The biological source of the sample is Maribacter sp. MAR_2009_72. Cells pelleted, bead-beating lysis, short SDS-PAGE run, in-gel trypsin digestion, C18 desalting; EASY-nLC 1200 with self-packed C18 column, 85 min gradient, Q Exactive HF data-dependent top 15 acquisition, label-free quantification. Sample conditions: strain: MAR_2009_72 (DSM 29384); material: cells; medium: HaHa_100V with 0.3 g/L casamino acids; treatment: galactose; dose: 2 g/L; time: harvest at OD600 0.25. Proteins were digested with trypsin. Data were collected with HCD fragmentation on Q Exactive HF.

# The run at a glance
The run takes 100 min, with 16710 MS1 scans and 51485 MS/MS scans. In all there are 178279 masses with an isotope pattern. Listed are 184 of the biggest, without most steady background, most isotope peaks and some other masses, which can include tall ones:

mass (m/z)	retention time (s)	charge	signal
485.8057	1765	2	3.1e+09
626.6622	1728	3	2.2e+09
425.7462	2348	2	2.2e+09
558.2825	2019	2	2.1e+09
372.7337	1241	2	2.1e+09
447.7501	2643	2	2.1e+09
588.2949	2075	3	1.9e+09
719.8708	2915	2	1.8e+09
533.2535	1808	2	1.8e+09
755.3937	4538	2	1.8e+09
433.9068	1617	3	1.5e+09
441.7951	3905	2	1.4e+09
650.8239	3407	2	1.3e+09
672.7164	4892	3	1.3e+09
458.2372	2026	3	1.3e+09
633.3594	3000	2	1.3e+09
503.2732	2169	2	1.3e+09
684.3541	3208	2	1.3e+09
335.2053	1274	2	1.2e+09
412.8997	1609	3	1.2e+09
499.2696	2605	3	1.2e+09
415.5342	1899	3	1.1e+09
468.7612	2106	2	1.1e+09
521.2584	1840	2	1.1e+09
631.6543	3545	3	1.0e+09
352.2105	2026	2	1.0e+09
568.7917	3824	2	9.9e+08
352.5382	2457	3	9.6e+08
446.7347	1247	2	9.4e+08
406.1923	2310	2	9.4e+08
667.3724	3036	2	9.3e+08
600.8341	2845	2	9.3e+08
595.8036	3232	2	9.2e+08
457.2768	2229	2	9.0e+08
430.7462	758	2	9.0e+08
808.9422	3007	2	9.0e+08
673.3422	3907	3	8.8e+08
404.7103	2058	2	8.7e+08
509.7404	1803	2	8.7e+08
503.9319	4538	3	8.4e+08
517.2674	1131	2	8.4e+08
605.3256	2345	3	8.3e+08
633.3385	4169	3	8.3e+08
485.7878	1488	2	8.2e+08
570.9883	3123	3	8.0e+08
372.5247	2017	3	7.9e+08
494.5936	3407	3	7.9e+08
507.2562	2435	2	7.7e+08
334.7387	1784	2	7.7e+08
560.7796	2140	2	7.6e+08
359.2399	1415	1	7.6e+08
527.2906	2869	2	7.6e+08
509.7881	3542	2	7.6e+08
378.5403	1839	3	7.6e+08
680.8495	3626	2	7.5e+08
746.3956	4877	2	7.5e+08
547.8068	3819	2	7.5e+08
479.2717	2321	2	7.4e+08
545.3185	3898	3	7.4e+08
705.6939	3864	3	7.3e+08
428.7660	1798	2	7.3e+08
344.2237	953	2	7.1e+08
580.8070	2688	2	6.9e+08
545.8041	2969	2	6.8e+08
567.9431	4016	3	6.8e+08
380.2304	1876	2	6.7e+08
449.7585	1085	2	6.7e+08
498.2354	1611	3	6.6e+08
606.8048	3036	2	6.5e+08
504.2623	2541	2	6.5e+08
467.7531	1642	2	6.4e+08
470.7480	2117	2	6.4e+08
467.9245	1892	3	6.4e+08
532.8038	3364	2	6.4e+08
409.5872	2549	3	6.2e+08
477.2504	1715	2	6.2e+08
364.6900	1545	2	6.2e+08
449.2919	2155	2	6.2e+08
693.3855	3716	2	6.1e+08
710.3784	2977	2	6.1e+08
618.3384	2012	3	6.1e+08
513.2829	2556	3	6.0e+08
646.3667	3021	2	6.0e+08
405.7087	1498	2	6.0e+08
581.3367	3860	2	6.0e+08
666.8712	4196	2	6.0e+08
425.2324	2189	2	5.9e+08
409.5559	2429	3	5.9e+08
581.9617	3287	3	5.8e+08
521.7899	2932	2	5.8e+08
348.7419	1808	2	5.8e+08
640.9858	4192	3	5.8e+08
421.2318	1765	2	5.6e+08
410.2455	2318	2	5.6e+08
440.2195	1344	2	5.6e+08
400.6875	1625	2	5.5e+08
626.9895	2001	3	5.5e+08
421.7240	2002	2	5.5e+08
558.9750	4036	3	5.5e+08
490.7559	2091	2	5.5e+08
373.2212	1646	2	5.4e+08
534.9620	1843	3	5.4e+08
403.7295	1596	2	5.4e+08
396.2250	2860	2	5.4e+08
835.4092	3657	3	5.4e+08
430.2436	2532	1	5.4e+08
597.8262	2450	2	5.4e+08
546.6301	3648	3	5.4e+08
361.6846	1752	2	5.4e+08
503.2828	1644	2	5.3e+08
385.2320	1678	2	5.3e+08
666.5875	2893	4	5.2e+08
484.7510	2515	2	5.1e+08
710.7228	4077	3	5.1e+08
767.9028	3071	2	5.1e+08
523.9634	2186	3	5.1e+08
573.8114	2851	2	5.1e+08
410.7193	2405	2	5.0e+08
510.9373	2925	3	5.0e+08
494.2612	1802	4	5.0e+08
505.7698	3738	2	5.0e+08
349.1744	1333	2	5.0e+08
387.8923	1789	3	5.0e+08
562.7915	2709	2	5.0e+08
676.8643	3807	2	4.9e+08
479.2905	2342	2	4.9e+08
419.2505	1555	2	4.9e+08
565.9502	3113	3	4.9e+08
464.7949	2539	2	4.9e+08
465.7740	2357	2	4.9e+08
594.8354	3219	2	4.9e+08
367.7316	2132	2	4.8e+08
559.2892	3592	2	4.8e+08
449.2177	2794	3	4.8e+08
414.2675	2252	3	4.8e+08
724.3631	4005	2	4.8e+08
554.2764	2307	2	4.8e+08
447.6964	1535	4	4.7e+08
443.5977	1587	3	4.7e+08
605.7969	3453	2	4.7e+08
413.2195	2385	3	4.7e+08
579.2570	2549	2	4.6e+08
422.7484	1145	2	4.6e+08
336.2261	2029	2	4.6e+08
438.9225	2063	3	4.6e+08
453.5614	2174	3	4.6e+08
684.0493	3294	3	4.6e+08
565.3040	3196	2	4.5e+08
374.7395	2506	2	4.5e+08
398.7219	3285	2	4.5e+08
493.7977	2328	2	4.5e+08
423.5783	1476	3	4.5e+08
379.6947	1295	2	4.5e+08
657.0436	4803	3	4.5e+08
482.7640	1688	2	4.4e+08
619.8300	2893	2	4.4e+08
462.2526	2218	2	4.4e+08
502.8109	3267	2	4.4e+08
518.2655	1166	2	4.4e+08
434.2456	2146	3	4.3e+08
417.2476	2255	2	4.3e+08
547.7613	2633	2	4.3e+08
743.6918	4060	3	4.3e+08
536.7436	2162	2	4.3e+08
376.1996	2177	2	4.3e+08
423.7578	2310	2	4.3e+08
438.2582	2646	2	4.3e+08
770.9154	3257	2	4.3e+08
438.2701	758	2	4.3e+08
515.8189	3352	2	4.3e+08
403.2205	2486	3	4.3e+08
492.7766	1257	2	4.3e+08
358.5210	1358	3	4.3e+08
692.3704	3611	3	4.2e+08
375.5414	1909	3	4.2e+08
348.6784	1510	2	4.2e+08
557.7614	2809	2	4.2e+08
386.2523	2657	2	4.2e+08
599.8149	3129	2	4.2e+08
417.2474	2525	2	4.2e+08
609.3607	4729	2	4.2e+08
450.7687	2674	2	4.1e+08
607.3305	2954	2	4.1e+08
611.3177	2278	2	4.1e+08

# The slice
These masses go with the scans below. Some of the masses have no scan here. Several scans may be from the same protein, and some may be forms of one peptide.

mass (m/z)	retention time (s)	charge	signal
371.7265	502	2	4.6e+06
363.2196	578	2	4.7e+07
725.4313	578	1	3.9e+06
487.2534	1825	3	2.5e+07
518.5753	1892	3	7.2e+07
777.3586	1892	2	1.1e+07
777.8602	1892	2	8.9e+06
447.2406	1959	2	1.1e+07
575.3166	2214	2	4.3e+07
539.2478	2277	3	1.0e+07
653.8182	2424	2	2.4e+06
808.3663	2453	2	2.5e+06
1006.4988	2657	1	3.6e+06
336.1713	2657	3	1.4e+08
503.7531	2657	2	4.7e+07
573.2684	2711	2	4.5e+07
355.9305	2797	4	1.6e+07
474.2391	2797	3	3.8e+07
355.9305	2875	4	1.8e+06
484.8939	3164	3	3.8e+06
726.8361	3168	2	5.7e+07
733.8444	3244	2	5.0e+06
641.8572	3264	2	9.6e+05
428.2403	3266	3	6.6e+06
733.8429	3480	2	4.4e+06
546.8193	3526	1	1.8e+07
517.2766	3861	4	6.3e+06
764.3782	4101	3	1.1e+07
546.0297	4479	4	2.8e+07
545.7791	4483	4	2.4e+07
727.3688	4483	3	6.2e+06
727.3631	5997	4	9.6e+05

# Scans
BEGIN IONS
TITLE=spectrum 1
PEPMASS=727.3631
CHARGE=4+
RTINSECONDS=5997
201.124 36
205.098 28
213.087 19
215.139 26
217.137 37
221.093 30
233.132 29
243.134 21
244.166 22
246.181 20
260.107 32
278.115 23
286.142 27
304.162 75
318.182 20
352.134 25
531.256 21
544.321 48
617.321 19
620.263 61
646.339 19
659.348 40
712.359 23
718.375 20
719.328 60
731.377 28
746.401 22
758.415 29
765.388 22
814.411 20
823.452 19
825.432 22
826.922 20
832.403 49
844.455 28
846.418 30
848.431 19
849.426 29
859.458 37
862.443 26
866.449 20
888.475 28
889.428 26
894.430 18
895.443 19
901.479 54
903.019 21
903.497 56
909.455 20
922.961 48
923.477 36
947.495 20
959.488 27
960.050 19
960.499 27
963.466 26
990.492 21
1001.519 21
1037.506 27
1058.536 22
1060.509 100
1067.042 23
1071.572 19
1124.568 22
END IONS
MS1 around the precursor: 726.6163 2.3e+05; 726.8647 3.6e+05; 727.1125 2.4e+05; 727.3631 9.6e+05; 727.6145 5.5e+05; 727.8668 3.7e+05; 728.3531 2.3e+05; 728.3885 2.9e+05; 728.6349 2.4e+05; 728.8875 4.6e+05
Ions assigned: 221.093 (b2), 286.142 (int. EVG), 304.162 (y2), 352.134 (b3), 620.263 (y5), 719.328 (y6), 746.401 (b7-H2O), 814.411 (y7-H2O), 832.403 (y7), 849.426 (b15^2), 859.458 (b8-H2O), 895.443 (y23^3), 922.961 (b16^2), 963.466 (y8), 1060.509 (y9)
Peptide: YGMISVIIHEVGHNFFPMIVNSDER at M+2
ID confidence: 90%
Other contenders: -
From: M1 family metallopeptidase (V1I91_15930, A0ABU7IX59, Maribacter cobaltidurans)

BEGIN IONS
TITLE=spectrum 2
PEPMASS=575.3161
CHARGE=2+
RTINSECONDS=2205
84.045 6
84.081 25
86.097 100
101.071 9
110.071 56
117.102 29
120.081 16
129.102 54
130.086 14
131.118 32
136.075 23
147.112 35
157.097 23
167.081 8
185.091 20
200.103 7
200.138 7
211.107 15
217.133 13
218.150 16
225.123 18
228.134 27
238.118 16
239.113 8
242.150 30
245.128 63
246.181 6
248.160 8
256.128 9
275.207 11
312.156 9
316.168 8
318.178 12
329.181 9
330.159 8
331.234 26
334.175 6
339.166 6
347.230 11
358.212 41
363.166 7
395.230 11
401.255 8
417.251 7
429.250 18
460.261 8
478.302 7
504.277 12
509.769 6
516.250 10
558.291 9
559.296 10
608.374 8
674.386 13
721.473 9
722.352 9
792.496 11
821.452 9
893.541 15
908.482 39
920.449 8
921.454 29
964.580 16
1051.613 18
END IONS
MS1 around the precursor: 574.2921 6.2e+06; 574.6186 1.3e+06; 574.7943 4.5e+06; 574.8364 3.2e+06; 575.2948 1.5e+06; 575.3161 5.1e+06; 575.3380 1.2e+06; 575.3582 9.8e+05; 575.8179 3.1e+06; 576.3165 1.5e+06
Ions assigned: 84.045 (immonium Q-NH3), 84.081 (immonium K-NH3), 86.097 (immonium L/I), 101.071 (immonium Q), 120.081 (immonium F), 129.102 (y1-H2O), 130.086 (y1-NH3), 147.112 (y1), 225.123 (b2-NH3), 242.150 (b2), 312.156 (b3-NH3), 316.168 (int. SFV-H2O), 318.178 (y3), 329.181 (b3), 334.175 (int. SFV), 363.166 (int. QSF), 417.251 (y4), 504.277 (y5), 509.769 (y10-H2O^2), 558.291 (b5-NH3), 674.386 (y7), 821.452 (y8), 908.482 (y9)
Peptide: LQSFVASVGNK
ID confidence: 99%
Other contenders: -

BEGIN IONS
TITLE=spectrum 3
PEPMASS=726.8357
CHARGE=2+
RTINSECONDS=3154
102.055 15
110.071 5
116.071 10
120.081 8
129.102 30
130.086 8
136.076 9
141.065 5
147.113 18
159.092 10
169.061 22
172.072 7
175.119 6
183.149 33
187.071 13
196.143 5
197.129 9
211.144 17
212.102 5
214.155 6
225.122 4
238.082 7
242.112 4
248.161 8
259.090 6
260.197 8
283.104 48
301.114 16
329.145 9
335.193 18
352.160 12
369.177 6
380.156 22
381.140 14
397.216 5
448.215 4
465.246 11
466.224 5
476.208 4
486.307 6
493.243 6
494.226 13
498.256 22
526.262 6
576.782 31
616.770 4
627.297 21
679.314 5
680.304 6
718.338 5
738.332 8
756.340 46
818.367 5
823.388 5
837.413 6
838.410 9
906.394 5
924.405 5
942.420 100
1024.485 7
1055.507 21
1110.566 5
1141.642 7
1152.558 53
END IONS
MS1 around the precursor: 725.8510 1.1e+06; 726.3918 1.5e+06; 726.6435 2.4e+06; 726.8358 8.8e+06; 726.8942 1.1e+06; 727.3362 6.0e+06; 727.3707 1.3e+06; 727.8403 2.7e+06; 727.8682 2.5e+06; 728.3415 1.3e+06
Ions assigned: 102.055 (a1), 129.102 (y1-H2O), 130.086 (y1-NH3), 136.076 (immonium Y), 147.113 (y1), 159.092 (immonium W), 169.061 (b2-H2O), 172.072 (int. GN), 183.149 (int. PL-CO), 187.071 (b2), 211.144 (int. PL), 212.102 (int. NP), 248.161 (y2), 259.090 (int. EE), 283.104 (b3-H2O), 301.114 (b3), 335.193 (y3), 380.156 (b4-H2O), 381.140 (b4-NH3), 493.243 (b5-H2O), 494.226 (b5-NH3), 498.256 (y4), 526.262 (int. PLWE), 576.782 (y9^2), 627.297 (y5), 679.314 (b6-H2O), 680.304 (b6-NH3), 738.332 (y6-H2O), 756.340 (y6), 818.367 (int. PLWEEY), 924.405 (y7-H2O), 942.420 (y7), 1055.507 (y8), 1152.558 (y9)
Peptide: EGNPLWEEYSTK
ID confidence: 99%
Other contenders: -
From: M1 family metallopeptidase (V1I91_15930, A0ABU7IX59, Maribacter cobaltidurans)

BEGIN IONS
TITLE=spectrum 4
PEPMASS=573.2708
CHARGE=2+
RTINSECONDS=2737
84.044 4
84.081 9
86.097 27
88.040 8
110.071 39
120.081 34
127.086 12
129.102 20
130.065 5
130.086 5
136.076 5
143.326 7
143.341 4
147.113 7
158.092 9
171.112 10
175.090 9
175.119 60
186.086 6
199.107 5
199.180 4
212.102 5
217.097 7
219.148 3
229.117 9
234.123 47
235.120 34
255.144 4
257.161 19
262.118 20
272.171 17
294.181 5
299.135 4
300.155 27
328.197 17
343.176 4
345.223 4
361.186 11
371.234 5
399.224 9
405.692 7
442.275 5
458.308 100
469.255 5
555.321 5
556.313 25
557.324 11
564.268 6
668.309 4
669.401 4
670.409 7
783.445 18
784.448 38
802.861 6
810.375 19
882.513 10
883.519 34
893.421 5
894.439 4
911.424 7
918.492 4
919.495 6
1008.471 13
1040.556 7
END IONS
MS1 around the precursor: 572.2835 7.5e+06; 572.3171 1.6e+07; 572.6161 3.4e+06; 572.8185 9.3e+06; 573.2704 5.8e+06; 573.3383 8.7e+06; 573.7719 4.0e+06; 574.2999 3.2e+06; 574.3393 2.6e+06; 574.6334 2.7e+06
Ions assigned: 84.044 (immonium E-H2O), 88.040 (immonium D), 110.071 (immonium H), 120.081 (immonium F), 158.092 (y1-NH3), 175.119 (y1), 235.120 (b2), 405.692 (y6^2), 469.255 (y3), 564.268 (precursor-H2O^2), 810.375 (y6), 893.421 (y7-H2O), 911.424 (y7), 1008.471 (y8)
Peptide: HPTPEDFFR
ID confidence: 99%
Other contenders: -
From: M1 family metallopeptidase (V1I91_15930, A0ABU7IX59, Maribacter cobaltidurans)

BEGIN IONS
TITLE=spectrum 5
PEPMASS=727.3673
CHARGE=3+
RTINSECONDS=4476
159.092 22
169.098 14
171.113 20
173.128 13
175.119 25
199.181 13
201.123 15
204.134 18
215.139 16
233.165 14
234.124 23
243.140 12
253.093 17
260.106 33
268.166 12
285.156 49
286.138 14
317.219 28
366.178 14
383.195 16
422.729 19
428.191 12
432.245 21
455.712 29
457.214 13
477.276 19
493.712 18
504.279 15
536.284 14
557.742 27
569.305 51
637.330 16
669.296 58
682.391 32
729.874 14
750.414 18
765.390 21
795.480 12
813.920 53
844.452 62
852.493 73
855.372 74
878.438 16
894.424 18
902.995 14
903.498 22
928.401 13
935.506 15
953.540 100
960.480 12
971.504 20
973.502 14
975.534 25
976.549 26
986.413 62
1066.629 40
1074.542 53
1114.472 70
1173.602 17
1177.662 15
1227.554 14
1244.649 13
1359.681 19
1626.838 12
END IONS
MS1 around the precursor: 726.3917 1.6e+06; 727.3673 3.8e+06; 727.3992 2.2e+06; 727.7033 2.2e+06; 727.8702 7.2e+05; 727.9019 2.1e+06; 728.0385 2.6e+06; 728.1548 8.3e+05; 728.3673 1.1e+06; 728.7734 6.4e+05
Ions assigned: 159.092 (immonium W), 171.113 (int. GL), 204.134 (y2), 215.139 (int. LT), 253.093 (int. HD), 260.106 (int. MQ), 285.156 (y5^2), 286.138 (int. DLG), 317.219 (y3), 366.178 (int. IHD), 428.191 (b7^2), 432.245 (y4), 457.214 (b4), 477.276 (y9^2), 493.712 (b8^2), 557.742 (b9^2), 569.305 (y5), 669.296 (b6), 682.391 (y6), 795.480 (y7), 813.920 (y14^2), 852.493 (y8), 855.372 (b7), 953.540 (y9), 986.413 (b8), 1066.629 (y10), 1114.472 (b9), 1177.662 (y11-NH3), 1227.554 (b10), 1626.838 (y14)
Peptide: ADNRPDWMQLTGLIHDLGK
ID confidence: 99%
Other contenders: -
From: Myo-inositol oxygenase (CJ263_14555, A0A223V7S6, Maribacter cobaltidurans)

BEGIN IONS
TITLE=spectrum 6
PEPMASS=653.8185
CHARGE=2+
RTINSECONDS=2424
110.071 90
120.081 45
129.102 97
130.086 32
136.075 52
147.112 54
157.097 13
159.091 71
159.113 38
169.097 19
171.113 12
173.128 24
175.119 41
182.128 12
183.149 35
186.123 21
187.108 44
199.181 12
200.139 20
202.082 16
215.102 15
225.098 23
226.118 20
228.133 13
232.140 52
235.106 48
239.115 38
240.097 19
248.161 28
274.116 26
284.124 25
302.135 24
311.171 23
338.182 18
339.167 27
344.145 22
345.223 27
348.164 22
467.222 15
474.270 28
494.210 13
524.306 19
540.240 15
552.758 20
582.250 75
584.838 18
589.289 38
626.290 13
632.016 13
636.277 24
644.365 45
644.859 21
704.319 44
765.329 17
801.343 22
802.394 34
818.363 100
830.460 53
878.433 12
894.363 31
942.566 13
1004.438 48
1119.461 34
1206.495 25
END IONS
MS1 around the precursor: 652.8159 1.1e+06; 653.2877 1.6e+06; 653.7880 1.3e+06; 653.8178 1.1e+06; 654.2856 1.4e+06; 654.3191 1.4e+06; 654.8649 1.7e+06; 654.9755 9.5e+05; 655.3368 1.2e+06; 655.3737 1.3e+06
Ions assigned: 120.081 (immonium F), 129.102 (y1-H2O), 130.086 (y1-NH3), 136.075 (immonium Y), 147.112 (y1), 235.106 (a2), 248.161 (y2), 311.171 (y5-H2O^2), 524.306 (y4), 765.329 (b6-H2O), 802.394 (y6)
Peptide: DFNKYDLYTK
ID confidence: 90%
Other contenders: -
From: Myo-inositol oxygenase (CJ263_14555, A0A223V7S6, Maribacter cobaltidurans)
Probable co-eluting peptide: VSDWNDDEIGR (2+), giving 175.119 (y1), 187.108 (b2), 232.140 (y2), 302.135 (b3), 345.223 (y3), 474.270 (y4), 704.319 (y6), 818.363 (y7), 1004.438 (y8), 1206.495 (y10)

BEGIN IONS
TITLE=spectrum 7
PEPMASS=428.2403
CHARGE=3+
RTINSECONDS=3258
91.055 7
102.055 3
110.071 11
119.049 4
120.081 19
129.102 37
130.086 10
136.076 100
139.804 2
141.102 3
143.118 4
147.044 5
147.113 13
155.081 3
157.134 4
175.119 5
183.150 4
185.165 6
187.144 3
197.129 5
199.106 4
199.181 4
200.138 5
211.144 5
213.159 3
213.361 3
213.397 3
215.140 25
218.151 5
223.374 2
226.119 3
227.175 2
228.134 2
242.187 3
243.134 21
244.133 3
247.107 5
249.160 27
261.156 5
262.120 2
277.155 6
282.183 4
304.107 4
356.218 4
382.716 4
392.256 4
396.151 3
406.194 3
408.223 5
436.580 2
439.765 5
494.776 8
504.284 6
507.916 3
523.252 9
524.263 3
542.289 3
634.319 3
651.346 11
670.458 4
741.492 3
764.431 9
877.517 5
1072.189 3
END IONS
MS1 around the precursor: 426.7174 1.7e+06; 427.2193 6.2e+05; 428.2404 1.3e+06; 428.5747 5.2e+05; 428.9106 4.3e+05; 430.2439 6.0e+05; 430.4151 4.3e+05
Ions assigned: 102.055 (immonium E), 120.081 (immonium F), 129.102 (y1-H2O), 130.086 (y1-NH3), 136.076 (immonium Y), 147.113 (y1), 199.181 (int. II-CO), 215.140 (int. LE-CO), 227.175 (int. II), 242.187 (int. IK), 243.134 (int. LE), 249.160 (a2), 261.156 (y2), 262.120 (int. FN), 277.155 (b2), 356.218 (int. LEI), 382.716 (y6^2), 406.194 (b3), 408.223 (y3), 494.776 (y8-H2O^2), 504.284 (int. IKDF), 523.252 (y4), 634.319 (y5-NH3), 651.346 (y5), 764.431 (y6), 877.517 (y7)
Peptide: YLEIIKDFNK
ID confidence: 99%
Other contenders: -
From: Myo-inositol oxygenase (CJ263_14555, A0A223V7S6, Maribacter cobaltidurans)

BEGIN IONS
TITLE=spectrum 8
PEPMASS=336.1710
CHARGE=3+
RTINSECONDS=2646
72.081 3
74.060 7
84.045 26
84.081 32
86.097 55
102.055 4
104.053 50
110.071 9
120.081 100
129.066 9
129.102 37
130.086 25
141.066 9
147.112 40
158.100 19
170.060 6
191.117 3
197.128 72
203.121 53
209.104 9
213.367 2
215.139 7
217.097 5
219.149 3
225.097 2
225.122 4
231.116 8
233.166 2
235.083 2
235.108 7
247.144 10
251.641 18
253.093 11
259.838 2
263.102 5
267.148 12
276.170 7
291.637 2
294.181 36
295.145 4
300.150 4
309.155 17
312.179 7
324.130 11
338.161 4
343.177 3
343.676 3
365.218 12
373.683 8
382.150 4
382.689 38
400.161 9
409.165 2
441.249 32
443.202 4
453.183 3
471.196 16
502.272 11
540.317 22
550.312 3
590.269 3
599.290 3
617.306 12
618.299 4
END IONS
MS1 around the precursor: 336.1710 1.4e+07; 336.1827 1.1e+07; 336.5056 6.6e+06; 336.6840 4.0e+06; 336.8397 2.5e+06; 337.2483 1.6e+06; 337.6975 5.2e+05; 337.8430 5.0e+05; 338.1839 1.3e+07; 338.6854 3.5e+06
Ions assigned: 74.060 (y1^2), 84.045 (immonium E-H2O), 84.081 (immonium K-NH3), 86.097 (immonium L/I), 102.055 (a1), 110.071 (immonium H), 120.081 (immonium F), 129.102 (y1-H2O), 130.086 (y1-NH3), 147.112 (y1), 209.104 (int. HA), 215.139 (a2), 225.097 (int. DH-CO), 225.122 (b2-H2O), 235.108 (int. FD-CO), 251.641 (y4^2), 253.093 (int. DH), 263.102 (int. FD), 276.170 (y2-H2O), 294.181 (y2), 300.150 (y5-H2O^2), 309.155 (y5^2), 324.130 (int. DHA), 365.218 (y3), 373.683 (y6-H2O^2), 382.689 (y6^2), 400.161 (int. FDH), 471.196 (int. FDHA), 502.272 (y4), 599.290 (y5-H2O), 617.306 (y5)
Peptide: ELFDHAFK
ID confidence: 99%
Other contenders: -
From: M1 family metallopeptidase (V1I91_15930, A0ABU7IX59, Maribacter cobaltidurans)

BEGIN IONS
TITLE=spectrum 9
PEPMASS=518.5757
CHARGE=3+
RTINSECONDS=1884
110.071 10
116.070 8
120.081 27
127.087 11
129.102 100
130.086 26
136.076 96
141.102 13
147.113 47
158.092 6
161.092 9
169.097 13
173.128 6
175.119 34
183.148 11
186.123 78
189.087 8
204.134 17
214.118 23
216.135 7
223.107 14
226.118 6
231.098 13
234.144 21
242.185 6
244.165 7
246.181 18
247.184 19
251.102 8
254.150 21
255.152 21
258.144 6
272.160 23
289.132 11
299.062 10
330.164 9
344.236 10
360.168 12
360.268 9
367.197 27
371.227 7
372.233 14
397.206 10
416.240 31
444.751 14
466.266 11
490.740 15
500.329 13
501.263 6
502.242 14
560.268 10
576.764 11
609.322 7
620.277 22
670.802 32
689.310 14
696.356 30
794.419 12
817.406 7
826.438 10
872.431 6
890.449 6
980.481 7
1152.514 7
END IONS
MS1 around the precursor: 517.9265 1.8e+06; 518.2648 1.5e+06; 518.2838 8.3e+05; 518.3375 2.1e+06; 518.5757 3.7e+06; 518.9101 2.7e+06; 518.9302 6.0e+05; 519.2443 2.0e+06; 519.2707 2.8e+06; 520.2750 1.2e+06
Ions assigned: 129.102 (y1-H2O), 130.086 (y1-NH3), 136.076 (immonium Y), 147.113 (y1), 186.123 (a2), 214.118 (b2), 216.135 (y2-H2O), 234.144 (y2), 397.206 (y3), 490.740 (y7^2), 560.268 (y4), 576.764 (y9^2), 620.277 (y10^2), 670.802 (y11^2), 689.310 (y5), 817.406 (y6), 980.481 (y7), 1152.514 (y9)
Peptide: NVTSGDYKEYYSK
ID confidence: 99%
Other contenders: -

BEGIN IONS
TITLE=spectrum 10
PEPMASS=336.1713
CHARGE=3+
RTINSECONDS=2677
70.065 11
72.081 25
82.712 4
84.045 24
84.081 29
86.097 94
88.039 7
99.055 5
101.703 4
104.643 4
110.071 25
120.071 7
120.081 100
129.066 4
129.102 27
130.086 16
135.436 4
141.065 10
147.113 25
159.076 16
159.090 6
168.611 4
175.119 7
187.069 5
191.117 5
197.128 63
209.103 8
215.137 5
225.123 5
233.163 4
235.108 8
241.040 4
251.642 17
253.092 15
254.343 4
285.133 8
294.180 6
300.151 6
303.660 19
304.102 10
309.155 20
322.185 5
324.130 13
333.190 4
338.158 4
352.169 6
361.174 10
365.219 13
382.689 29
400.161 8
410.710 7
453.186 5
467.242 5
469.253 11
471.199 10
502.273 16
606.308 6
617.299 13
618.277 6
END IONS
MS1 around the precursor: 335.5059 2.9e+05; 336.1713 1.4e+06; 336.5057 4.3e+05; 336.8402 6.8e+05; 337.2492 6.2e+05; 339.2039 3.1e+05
Same precursor as scan 8. The peaks in common include scan 8's y1, y2, y3, y4, y4^2, y5, y5^2 and y6^2.
Ions assigned: 84.045 (immonium E-H2O), 84.081 (immonium K-NH3), 86.097 (immonium L/I), 88.039 (immonium D), 110.071 (immonium H), 120.081 (immonium F), 129.102 (y1-H2O), 130.086 (y1-NH3), 147.113 (y1), 209.103 (int. HA), 215.137 (a2), 225.123 (b2-H2O), 251.642 (y4^2), 253.092 (int. DH), 294.180 (y2), 300.151 (y5-H2O^2), 309.155 (y5^2), 324.130 (int. DHA), 365.219 (y3), 382.689 (y6^2), 400.161 (int. FDH), 471.199 (int. FDHA), 502.273 (y4), 617.299 (y5)
Peptide: ELFDHAFK
ID confidence: 99%
Other contenders: -
From: M1 family metallopeptidase (V1I91_15930, A0ABU7IX59, Maribacter cobaltidurans)

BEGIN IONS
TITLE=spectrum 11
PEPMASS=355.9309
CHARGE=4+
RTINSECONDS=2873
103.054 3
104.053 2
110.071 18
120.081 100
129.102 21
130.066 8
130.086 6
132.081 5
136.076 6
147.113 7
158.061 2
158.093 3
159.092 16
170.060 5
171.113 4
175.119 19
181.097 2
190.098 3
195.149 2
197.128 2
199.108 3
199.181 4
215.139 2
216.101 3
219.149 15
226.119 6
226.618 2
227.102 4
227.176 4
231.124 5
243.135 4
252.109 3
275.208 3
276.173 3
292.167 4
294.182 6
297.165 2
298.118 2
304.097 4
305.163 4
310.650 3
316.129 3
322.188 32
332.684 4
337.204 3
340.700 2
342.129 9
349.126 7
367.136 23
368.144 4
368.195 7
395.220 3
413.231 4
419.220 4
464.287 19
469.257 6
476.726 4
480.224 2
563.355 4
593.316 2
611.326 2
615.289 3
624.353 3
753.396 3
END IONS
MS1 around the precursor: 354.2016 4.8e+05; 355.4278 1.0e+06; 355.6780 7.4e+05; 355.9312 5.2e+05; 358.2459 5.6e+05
Ions assigned: 110.071 (immonium H), 120.081 (immonium F), 158.093 (y1-NH3), 171.113 (int. PT-CO), 175.119 (y1), 181.097 (int. PT-H2O), 199.108 (int. PT), 226.618 (y3-NH3^2), 227.102 (int. PE), 276.173 (b2), 297.165 (b5-H2O^2), 305.163 (y2-NH3), 322.188 (y2), 342.129 (int. PED), 395.220 (b3-H2O), 413.231 (b3), 419.220 (b7^2), 469.257 (y3), 476.726 (b8^2), 593.316 (b5-H2O), 611.326 (b5), 615.289 (b10-NH3^2)
Peptide: FKHPTPEDFFR
ID confidence: 99%
Other contenders: -
From: M1 family metallopeptidase (V1I91_15930, A0ABU7IX59, Maribacter cobaltidurans)

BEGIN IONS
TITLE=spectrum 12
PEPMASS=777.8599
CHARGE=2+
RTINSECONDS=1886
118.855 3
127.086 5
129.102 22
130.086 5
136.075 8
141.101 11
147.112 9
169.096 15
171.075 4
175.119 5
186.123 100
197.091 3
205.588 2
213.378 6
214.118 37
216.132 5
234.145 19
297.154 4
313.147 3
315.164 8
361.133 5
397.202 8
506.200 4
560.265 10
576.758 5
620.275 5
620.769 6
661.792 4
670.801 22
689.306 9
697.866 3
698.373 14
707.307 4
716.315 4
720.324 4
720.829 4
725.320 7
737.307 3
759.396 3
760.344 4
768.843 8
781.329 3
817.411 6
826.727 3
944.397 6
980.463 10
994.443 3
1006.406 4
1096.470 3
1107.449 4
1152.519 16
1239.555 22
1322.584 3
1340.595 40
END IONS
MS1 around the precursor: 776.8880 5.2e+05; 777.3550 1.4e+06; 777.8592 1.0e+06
Ions assigned: 129.102 (y1-H2O), 130.086 (y1-NH3), 136.075 (immonium Y), 147.112 (y1), 186.123 (a2), 197.091 (b2-NH3), 214.118 (b2), 216.132 (y2-H2O), 234.145 (y2), 297.154 (b3-H2O), 315.164 (b3), 361.133 (int. TSGD), 397.202 (y3), 560.265 (y4), 576.758 (y9^2), 620.275 (y10^2), 661.792 (y11-H2O^2), 670.801 (y11^2), 689.306 (y5), 720.324 (y12^2), 720.829 (y12^2 iso1), 737.307 (b7), 768.843 (precursor-NH3^2), 817.411 (y6), 980.463 (y7), 994.443 (b9), 1152.519 (y9), 1239.555 (y10), 1322.584 (y11-H2O), 1340.595 (y11)
Peptide: NVTSGDYKEYYSK at M+1
ID confidence: 99%
Other contenders: -

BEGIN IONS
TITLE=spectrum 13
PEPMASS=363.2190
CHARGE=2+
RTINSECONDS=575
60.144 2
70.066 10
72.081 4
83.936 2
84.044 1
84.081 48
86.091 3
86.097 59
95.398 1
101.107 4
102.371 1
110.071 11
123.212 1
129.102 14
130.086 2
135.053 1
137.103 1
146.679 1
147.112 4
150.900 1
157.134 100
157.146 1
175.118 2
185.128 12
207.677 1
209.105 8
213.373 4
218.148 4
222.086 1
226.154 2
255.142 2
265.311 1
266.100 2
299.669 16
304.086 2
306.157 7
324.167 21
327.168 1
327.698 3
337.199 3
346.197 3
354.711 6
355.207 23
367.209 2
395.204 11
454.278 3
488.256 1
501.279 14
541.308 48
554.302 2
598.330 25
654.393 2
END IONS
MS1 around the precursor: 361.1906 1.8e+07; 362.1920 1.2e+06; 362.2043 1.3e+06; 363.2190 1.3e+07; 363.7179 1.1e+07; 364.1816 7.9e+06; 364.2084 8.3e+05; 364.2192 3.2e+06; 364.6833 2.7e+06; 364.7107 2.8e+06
Ions assigned: 72.081 (immonium V), 84.081 (immonium K-NH3), 86.097 (immonium L/I), 101.107 (immonium K), 110.071 (immonium H), 129.102 (y1-H2O), 130.086 (y1-NH3), 147.112 (y1), 157.134 (a2), 185.128 (b2), 209.105 (int. HA), 218.148 (y2), 306.157 (int. SVH-H2O), 324.167 (int. SVH), 327.698 (y6^2), 337.199 (y3-H2O), 355.207 (y3), 395.204 (int. SVHA), 454.278 (y4), 541.308 (y5), 654.393 (y6)
Peptide: AISVHAK
ID confidence: 99%
Other contenders: -
From: M1 family metallopeptidase (V1I91_15930, A0ABU7IX59, Maribacter cobaltidurans)

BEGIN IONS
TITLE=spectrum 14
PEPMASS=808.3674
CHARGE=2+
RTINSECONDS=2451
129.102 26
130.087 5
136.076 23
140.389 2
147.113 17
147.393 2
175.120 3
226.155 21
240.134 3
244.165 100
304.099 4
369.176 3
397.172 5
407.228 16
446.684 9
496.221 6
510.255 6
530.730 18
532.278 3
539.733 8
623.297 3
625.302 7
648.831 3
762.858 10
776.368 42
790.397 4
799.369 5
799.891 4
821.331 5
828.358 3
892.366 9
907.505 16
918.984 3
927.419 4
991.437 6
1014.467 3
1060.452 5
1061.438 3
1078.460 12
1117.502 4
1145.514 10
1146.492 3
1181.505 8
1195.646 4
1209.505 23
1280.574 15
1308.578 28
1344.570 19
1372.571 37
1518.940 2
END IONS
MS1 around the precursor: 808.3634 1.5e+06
Ions assigned: 129.102 (y1-H2O), 130.087 (y1-NH3), 136.076 (immonium Y), 147.113 (y1), 226.155 (y2-H2O), 244.165 (y2), 304.099 (b3), 407.228 (y3), 446.684 (b8^2), 496.221 (b9^2), 530.730 (b10-H2O^2), 539.733 (b10^2), 625.302 (y5), 776.368 (precursor-CH4SO^2), 799.369 (precursor-H2O^2), 821.331 (b7), 892.366 (b8), 991.437 (b9), 1014.467 (b10-CH4SO), 1060.452 (b10-H2O), 1061.438 (b10-NH3), 1078.460 (b10), 1145.514 (b11-CH4SO), 1181.505 (a11), 1209.505 (b11), 1308.578 (b12-CH4SO), 1344.570 (a12), 1372.571 (b12)
Peptide: MGDRDVM(+15.99)AVSMYPK
ID confidence: 65%
Other contenders: M(+15.99)GDRDVMAVSMYPK - 30%
The peaks do not settle the modification site.
From: M1 family metallopeptidase (V1I91_15930, A0ABU7IX59, Maribacter cobaltidurans)

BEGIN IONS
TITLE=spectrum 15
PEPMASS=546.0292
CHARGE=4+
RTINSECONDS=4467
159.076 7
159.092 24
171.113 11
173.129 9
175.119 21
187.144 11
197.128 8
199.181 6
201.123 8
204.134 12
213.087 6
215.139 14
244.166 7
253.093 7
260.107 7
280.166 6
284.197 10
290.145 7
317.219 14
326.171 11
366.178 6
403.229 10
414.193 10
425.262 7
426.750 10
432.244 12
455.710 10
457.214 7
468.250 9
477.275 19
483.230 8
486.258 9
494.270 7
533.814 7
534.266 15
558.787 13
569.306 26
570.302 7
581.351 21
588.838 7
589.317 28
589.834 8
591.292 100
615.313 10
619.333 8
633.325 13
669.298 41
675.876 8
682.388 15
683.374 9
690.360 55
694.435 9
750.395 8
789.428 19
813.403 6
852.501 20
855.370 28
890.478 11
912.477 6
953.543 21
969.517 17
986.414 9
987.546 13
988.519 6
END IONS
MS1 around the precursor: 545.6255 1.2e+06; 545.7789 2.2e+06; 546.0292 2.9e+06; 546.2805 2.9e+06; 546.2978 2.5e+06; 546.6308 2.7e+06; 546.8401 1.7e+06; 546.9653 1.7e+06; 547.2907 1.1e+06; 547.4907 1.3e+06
Ions assigned: 159.076 (a2), 159.092 (immonium W), 204.134 (y2), 284.197 (int. GLI), 317.219 (y3), 366.178 (int. IHD), 426.750 (y8^2), 432.244 (y4), 457.214 (b4), 477.275 (y9^2), 483.230 (int. DNRP), 533.814 (y10^2), 569.306 (y5), 588.838 (y11-H2O^2), 669.298 (b6), 682.388 (y6), 852.501 (y8), 855.370 (b7), 953.543 (y9), 986.414 (b8), 988.519 (y17-H2O^2)
Peptide: ADNRPDWMQLTGLIHDLGK at M+1
ID confidence: 99%
Other contenders: -
From: Myo-inositol oxygenase (CJ263_14555, A0A223V7S6, Maribacter cobaltidurans)

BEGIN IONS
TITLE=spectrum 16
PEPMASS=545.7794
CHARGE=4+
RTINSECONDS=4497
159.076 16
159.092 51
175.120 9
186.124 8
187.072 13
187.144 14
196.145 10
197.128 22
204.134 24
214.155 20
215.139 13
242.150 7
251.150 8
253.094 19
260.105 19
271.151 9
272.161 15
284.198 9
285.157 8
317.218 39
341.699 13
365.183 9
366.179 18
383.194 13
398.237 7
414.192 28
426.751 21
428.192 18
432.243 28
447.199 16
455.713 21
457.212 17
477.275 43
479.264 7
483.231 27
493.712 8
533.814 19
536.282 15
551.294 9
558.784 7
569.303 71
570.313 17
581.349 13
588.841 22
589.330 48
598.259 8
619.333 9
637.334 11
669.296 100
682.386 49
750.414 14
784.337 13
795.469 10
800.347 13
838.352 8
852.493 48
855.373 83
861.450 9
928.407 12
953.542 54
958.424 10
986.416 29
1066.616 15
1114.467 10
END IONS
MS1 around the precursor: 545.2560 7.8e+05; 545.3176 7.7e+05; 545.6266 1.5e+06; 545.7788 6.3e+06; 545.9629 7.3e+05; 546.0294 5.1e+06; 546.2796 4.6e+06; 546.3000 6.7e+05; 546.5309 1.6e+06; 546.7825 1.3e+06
Same neutral mass as scan 5, in a different charge state and at about the same time. Recurring here: that scan's y5, y5^2, y6, y7, y8, y9, y9^2 and y10.
Ions assigned: 159.076 (a2), 159.092 (immonium W), 186.124 (y2-H2O), 187.072 (b2), 187.144 (int. LT-CO), 197.128 (int. LT-H2O), 204.134 (y2), 214.155 (int. QL-CO), 215.139 (int. LT), 242.150 (int. QL), 251.150 (int. IH), 253.094 (int. HD), 260.105 (int. MQ), 271.151 (int. NR), 272.161 (int. LTG), 284.198 (int. GLI), 285.157 (y5^2), 317.218 (y3), 341.699 (y6^2), 366.179 (int. IHD), 398.237 (y7^2), 426.751 (y8^2), 428.192 (b7^2), 432.243 (y4), 457.212 (b4), 477.275 (y9^2), 479.264 (int. LIHD), 483.231 (int. DNRP), 493.712 (b8^2), 533.814 (y10^2), 551.294 (y5-H2O), 569.303 (y5), 588.841 (y11-H2O^2), 589.330 (y11-NH3^2), 669.296 (b6), 682.386 (y6), 795.469 (y7), 838.352 (b7-NH3), 852.493 (y8), 855.373 (b7), 953.542 (y9), 958.424 (a8), 986.416 (b8), 1066.616 (y10), 1114.467 (b9)
Peptide: ADNRPDWMQLTGLIHDLGK
ID confidence: 99%
Other contenders: -
From: Myo-inositol oxygenase (CJ263_14555, A0A223V7S6, Maribacter cobaltidurans)

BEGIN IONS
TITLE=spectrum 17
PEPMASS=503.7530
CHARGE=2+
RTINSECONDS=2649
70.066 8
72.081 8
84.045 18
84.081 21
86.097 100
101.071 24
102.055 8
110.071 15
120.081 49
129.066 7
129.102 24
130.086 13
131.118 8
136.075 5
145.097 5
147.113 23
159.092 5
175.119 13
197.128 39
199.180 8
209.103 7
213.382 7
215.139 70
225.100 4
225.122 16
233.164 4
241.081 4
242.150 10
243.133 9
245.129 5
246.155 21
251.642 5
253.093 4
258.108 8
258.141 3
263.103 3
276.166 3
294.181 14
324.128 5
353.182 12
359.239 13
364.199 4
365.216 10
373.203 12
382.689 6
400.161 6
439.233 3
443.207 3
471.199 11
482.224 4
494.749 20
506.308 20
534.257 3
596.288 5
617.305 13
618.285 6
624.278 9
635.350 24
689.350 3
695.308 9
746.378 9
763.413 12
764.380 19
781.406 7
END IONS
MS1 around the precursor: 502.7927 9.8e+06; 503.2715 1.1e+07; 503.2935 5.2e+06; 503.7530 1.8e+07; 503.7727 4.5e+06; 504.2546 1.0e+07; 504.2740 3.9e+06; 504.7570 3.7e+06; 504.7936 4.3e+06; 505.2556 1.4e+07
The same neutral mass as scan 8, at another charge and at about the same time. Shared peaks include scan 8's y1, y2, y3, y4^2, y5 and y6^2.
Ions assigned: 84.045 (immonium E-H2O), 84.081 (immonium K-NH3), 86.097 (immonium L/I), 102.055 (a1), 110.071 (immonium H), 120.081 (immonium F), 129.102 (y1-H2O), 130.086 (y1-NH3), 147.113 (y1), 209.103 (int. HA), 215.139 (a2), 225.100 (int. DH-CO), 225.122 (b2-H2O), 243.133 (b2), 251.642 (y4^2), 253.093 (int. DH), 263.103 (int. FD), 294.181 (y2), 324.128 (int. DHA), 365.216 (y3), 382.689 (y6^2), 400.161 (int. FDH), 439.233 (y7^2), 471.199 (int. FDHA), 494.749 (precursor-H2O^2), 617.305 (y5), 624.278 (b5-H2O), 695.308 (b6-H2O)
Peptide: ELFDHAFK
ID confidence: 99%
Other contenders: -
From: M1 family metallopeptidase (V1I91_15930, A0ABU7IX59, Maribacter cobaltidurans)

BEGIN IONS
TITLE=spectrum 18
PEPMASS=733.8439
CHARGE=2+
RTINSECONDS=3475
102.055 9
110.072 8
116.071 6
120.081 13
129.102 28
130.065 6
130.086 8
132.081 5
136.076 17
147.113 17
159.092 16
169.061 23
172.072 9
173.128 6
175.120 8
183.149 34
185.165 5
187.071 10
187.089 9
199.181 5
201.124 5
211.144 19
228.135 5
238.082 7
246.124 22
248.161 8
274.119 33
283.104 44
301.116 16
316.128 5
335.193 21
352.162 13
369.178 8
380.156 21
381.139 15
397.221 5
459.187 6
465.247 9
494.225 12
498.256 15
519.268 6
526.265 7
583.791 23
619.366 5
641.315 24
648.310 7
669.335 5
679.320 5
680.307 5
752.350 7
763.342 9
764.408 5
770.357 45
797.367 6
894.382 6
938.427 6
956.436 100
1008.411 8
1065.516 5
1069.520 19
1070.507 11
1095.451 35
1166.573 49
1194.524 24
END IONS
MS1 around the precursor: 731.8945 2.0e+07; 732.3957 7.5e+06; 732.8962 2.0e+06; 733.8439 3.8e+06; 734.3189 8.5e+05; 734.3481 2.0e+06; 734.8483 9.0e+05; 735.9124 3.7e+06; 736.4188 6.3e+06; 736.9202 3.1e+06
Relative to scan 3, this peptide measures about 14.02 Da heavier. Shared peaks include scan 3's b2, b3, y1, y2, y3 and y4. Shifted by that mass: that scan's y5 to 641.315, y6 to 770.357, y7 to 956.436, y8 to 1069.520, y9 to 1166.573.
Ions assigned: 102.055 (a1), 129.102 (y1-H2O), 130.086 (y1-NH3), 136.076 (immonium Y), 147.113 (y1), 159.092 (immonium W), 169.061 (b2-H2O), 172.072 (int. GN), 183.149 (int. PL-CO), 187.071 (b2), 211.144 (int. PL), 248.161 (y2), 283.104 (b3-H2O), 301.116 (b3), 316.128 (int. WE), 335.193 (y3), 380.156 (b4-H2O), 381.139 (b4-NH3), 397.221 (int. PLW), 459.187 (int. WEE(+14.02)), 494.225 (b5-NH3), 498.256 (y4), 526.265 (int. PLWE), 583.791 (y9^2), 641.315 (y5), 679.320 (b6-H2O), 680.307 (b6-NH3), 752.350 (y6-H2O), 770.357 (y6), 938.427 (y7-H2O), 956.436 (y7), 1069.520 (y8), 1166.573 (y9)
Peptide: EGNPLWEE(+14.02)YSTK
ID confidence: 85%
Other contenders: -
From: M1 family metallopeptidase (V1I91_15930, A0ABU7IX59, Maribacter cobaltidurans)

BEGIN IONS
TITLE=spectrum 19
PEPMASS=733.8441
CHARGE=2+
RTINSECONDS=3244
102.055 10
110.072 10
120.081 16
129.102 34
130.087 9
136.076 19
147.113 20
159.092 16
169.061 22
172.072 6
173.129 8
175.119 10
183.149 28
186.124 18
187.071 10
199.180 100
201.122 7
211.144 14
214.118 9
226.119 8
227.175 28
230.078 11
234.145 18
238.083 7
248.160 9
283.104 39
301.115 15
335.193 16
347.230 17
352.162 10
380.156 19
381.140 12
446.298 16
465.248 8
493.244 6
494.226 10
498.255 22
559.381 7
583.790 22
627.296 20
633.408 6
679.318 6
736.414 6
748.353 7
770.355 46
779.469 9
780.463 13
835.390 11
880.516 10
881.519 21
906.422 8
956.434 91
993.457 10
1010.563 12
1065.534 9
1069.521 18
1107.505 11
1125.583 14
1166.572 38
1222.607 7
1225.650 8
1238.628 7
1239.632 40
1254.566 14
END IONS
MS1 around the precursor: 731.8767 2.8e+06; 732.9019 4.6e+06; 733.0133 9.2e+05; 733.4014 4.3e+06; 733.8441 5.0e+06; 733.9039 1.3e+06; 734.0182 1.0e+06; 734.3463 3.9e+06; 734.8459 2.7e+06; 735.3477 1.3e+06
The same precursor as scan 18, but 4 min earlier. A modification may sit on another residue here, which would move the fragments between the two sites. The peaks in common include scan 18's y2, y3, y4, y6, y7, y8, y9 and y9^2.
Ions assigned: 102.055 (a1), 129.102 (y1-H2O), 130.087 (y1-NH3), 136.076 (immonium Y), 147.113 (y1), 159.092 (immonium W), 169.061 (b2-H2O), 172.072 (int. GN), 183.149 (int. PL-CO), 187.071 (b2), 211.144 (int. PL), 248.160 (y2), 283.104 (b3-H2O), 301.115 (b3), 335.193 (y3), 380.156 (b4-H2O), 381.140 (b4-NH3), 493.244 (b5-H2O), 494.226 (b5-NH3), 498.255 (y4), 583.790 (y9^2), 627.296 (y5), 679.318 (b6-H2O), 770.355 (y6), 956.434 (y7), 1069.521 (y8), 1166.572 (y9)
Peptide: EGNPLWE(+14.02)EYSTK
ID confidence: 85%
Other contenders: -
From: M1 family metallopeptidase (V1I91_15930, A0ABU7IX59, Maribacter cobaltidurans)

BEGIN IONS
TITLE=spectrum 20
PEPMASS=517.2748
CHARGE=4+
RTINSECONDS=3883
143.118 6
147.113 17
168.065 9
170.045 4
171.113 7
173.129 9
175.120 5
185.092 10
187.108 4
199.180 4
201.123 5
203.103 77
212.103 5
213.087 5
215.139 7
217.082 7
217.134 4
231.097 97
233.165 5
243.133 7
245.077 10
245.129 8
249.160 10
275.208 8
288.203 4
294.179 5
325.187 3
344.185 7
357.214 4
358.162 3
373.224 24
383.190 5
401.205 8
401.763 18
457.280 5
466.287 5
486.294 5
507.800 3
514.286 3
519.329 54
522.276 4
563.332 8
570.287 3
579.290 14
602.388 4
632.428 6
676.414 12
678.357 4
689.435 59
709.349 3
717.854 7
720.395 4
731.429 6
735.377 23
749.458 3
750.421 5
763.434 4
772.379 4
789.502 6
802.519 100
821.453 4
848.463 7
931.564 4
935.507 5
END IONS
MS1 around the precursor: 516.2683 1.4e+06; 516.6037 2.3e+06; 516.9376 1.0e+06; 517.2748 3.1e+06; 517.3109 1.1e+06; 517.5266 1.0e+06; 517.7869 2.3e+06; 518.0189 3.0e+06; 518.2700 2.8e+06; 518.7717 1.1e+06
Ions assigned: no ion series assigned
Peptide: no peptide assigned

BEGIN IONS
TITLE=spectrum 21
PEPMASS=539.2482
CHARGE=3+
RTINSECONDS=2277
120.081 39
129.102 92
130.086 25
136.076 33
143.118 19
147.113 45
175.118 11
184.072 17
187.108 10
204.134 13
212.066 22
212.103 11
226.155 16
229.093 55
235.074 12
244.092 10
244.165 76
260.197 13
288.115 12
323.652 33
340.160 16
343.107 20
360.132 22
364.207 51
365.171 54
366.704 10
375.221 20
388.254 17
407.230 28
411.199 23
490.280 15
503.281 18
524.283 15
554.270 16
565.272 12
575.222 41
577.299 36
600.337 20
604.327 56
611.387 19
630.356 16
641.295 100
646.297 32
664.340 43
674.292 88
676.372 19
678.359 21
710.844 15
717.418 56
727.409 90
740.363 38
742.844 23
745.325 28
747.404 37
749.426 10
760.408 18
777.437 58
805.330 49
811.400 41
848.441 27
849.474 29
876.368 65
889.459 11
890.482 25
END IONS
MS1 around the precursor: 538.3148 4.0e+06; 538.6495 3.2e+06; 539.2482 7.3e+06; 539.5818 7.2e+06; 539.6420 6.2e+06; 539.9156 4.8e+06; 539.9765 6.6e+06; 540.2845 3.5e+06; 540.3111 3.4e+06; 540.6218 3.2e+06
Ions assigned: 129.102 (y1-H2O), 130.086 (y1-NH3), 136.076 (immonium Y), 147.113 (y1), 226.155 (y2-H2O), 244.165 (y2), 288.115 (b5^2), 407.230 (y3), 575.222 (b5), 577.299 (y5-CH4SO), 641.295 (y5), 646.297 (a6), 674.292 (b6), 710.844 (y13-CH4SO^2), 740.363 (y6), 742.844 (y13^2), 747.404 (y7-CH4SO), 805.330 (b7), 811.400 (y7), 876.368 (b8)
Peptide: MGDRDVMAVSM(+15.99)YPK
ID confidence: 99%
Other contenders: -
From: M1 family metallopeptidase (V1I91_15930, A0ABU7IX59, Maribacter cobaltidurans)
Probable co-eluting peptide: VLAHNELLPNQAIGK (3+), giving 204.134 (y2), 388.254 (y4), 630.356 (y6), 664.340 (b6), 727.409 (y7)

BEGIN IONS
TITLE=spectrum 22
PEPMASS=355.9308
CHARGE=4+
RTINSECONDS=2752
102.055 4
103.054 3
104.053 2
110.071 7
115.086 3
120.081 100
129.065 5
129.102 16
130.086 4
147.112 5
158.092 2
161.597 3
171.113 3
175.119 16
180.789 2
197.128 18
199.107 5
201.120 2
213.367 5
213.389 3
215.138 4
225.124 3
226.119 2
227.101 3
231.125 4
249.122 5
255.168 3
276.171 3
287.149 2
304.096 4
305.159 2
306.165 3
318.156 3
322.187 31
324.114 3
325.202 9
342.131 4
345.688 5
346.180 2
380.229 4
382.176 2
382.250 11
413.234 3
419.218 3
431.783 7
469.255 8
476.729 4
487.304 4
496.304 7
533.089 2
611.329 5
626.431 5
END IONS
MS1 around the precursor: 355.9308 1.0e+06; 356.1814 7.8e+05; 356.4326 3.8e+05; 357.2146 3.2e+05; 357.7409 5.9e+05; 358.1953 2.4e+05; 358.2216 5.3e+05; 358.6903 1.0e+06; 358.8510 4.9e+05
The same precursor as scan 11, but 2 min earlier. Shared peaks include that scan's b2, b3, b5, b7^2, b8^2, y1, y2 and y3.
Ions assigned: 102.055 (immonium E), 110.071 (immonium H), 120.081 (immonium F), 158.092 (y1-NH3), 161.597 (y2^2), 171.113 (int. PT-CO), 175.119 (y1), 199.107 (int. PT), 227.101 (int. PE), 276.171 (b2), 305.159 (y2-NH3), 306.165 (b5^2), 318.156 (b8^3), 322.187 (y2), 342.131 (int. PED), 345.688 (b6-H2O^2), 346.180 (b6-NH3^2), 413.234 (b3), 419.218 (b7^2), 469.255 (y3), 476.729 (b8^2), 611.329 (b5)
Peptide: FKHPTPEDFFR
ID confidence: 99%
Other contenders: -
From: M1 family metallopeptidase (V1I91_15930, A0ABU7IX59, Maribacter cobaltidurans)

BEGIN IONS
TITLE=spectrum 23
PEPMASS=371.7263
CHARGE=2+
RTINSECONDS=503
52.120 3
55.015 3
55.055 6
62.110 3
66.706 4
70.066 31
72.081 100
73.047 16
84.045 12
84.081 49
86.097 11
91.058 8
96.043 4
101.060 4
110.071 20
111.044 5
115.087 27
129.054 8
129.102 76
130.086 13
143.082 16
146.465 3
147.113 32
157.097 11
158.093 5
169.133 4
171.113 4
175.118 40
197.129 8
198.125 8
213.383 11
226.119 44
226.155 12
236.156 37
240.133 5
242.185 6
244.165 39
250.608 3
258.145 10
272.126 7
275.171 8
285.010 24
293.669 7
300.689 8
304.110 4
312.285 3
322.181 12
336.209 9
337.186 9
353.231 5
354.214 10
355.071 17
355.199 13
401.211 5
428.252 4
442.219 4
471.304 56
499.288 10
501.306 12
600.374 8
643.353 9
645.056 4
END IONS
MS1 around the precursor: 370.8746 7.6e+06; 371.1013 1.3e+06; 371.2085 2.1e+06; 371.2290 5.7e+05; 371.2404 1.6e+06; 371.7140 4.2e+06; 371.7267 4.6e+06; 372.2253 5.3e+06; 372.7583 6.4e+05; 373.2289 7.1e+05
Ions assigned: 70.066 (immonium P), 72.081 (immonium V), 84.045 (immonium E-H2O), 84.081 (immonium K-NH3), 115.087 (a2), 129.102 (y1-H2O), 130.086 (y1-NH3), 143.082 (b2), 147.113 (y1), 226.155 (y2-H2O), 244.165 (y2), 300.689 (y5^2), 336.209 (y6^2), 355.199 (y3-H2O), 428.252 (int. AVKE), 499.288 (b5), 501.306 (y4), 600.374 (y5)
Peptide: AAVKEPK
ID confidence: 80%
Other contenders: -
From: M1 family metallopeptidase (V1I91_15930, A0ABU7IX59, Maribacter cobaltidurans), if the peptide is right

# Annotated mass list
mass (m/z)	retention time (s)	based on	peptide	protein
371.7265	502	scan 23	AAVKEPK (uncertain)	M1 family metallopeptidase (A0ABU7IX59), if the peptide is right
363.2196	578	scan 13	AISVHAK	M1 family metallopeptidase (A0ABU7IX59)
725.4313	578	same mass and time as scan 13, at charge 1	AISVHAK	M1 family metallopeptidase (A0ABU7IX59)
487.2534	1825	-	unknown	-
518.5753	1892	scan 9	NVTSGDYKEYYSK	-
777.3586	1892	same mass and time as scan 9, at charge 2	NVTSGDYKEYYSK	-
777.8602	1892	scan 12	NVTSGDYKEYYSK at M+1	-
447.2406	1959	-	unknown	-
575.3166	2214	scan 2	LQSFVASVGNK	-
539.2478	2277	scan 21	MGDRDVMAVSM(+15.99)YPK	M1 family metallopeptidase (A0ABU7IX59)
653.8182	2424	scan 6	DFNKYDLYTK	Myo-inositol oxygenase (A0A223V7S6)
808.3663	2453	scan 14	MGDRDVM(+15.99)AVSMYPK (site uncertain)	M1 family metallopeptidase (A0ABU7IX59)
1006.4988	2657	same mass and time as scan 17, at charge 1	ELFDHAFK	M1 family metallopeptidase (A0ABU7IX59)
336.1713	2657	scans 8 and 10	ELFDHAFK	M1 family metallopeptidase (A0ABU7IX59)
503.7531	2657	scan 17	ELFDHAFK	M1 family metallopeptidase (A0ABU7IX59)
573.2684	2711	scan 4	HPTPEDFFR	M1 family metallopeptidase (A0ABU7IX59)
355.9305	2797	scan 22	FKHPTPEDFFR	M1 family metallopeptidase (A0ABU7IX59)
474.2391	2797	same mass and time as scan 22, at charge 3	FKHPTPEDFFR	M1 family metallopeptidase (A0ABU7IX59)
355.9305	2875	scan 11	FKHPTPEDFFR	M1 family metallopeptidase (A0ABU7IX59)
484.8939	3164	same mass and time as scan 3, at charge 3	EGNPLWEEYSTK	M1 family metallopeptidase (A0ABU7IX59)
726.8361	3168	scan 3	EGNPLWEEYSTK	M1 family metallopeptidase (A0ABU7IX59)
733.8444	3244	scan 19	EGNPLWE(+14.02)EYSTK	M1 family metallopeptidase (A0ABU7IX59)
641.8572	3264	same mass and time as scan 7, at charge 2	YLEIIKDFNK	Myo-inositol oxygenase (A0A223V7S6)
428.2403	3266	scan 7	YLEIIKDFNK	Myo-inositol oxygenase (A0A223V7S6)
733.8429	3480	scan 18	EGNPLWEE(+14.02)YSTK	M1 family metallopeptidase (A0ABU7IX59)
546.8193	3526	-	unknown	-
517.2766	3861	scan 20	unknown	-
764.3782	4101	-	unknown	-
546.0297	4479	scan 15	ADNRPDWMQLTGLIHDLGK at M+1	Myo-inositol oxygenase (A0A223V7S6)
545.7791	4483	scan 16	ADNRPDWMQLTGLIHDLGK	Myo-inositol oxygenase (A0A223V7S6)
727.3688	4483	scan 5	ADNRPDWMQLTGLIHDLGK	Myo-inositol oxygenase (A0A223V7S6)
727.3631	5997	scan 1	YGMISVIIHEVGHNFFPMIVNSDER at M+2	M1 family metallopeptidase (A0ABU7IX59)

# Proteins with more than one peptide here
- Scans 1, 3, 4, 8, 10, 11, 13, 14, 17, 18, 19, 21 and 22: 7 peptides of M1 family metallopeptidase (V1I91_15930, A0ABU7IX59, Maribacter cobaltidurans). These scans cover residues 345-370, 391-397, 425-449, 541-548 and 556-566 of its 769 residues. Scan 23 may belong here too.
- Scans 5, 6, 7, 15 and 16: 3 peptides of Myo-inositol oxygenase (CJ263_14555, A0A223V7S6, Maribacter cobaltidurans). These scans cover residues 85-103 and 226-241 of its 270 residues.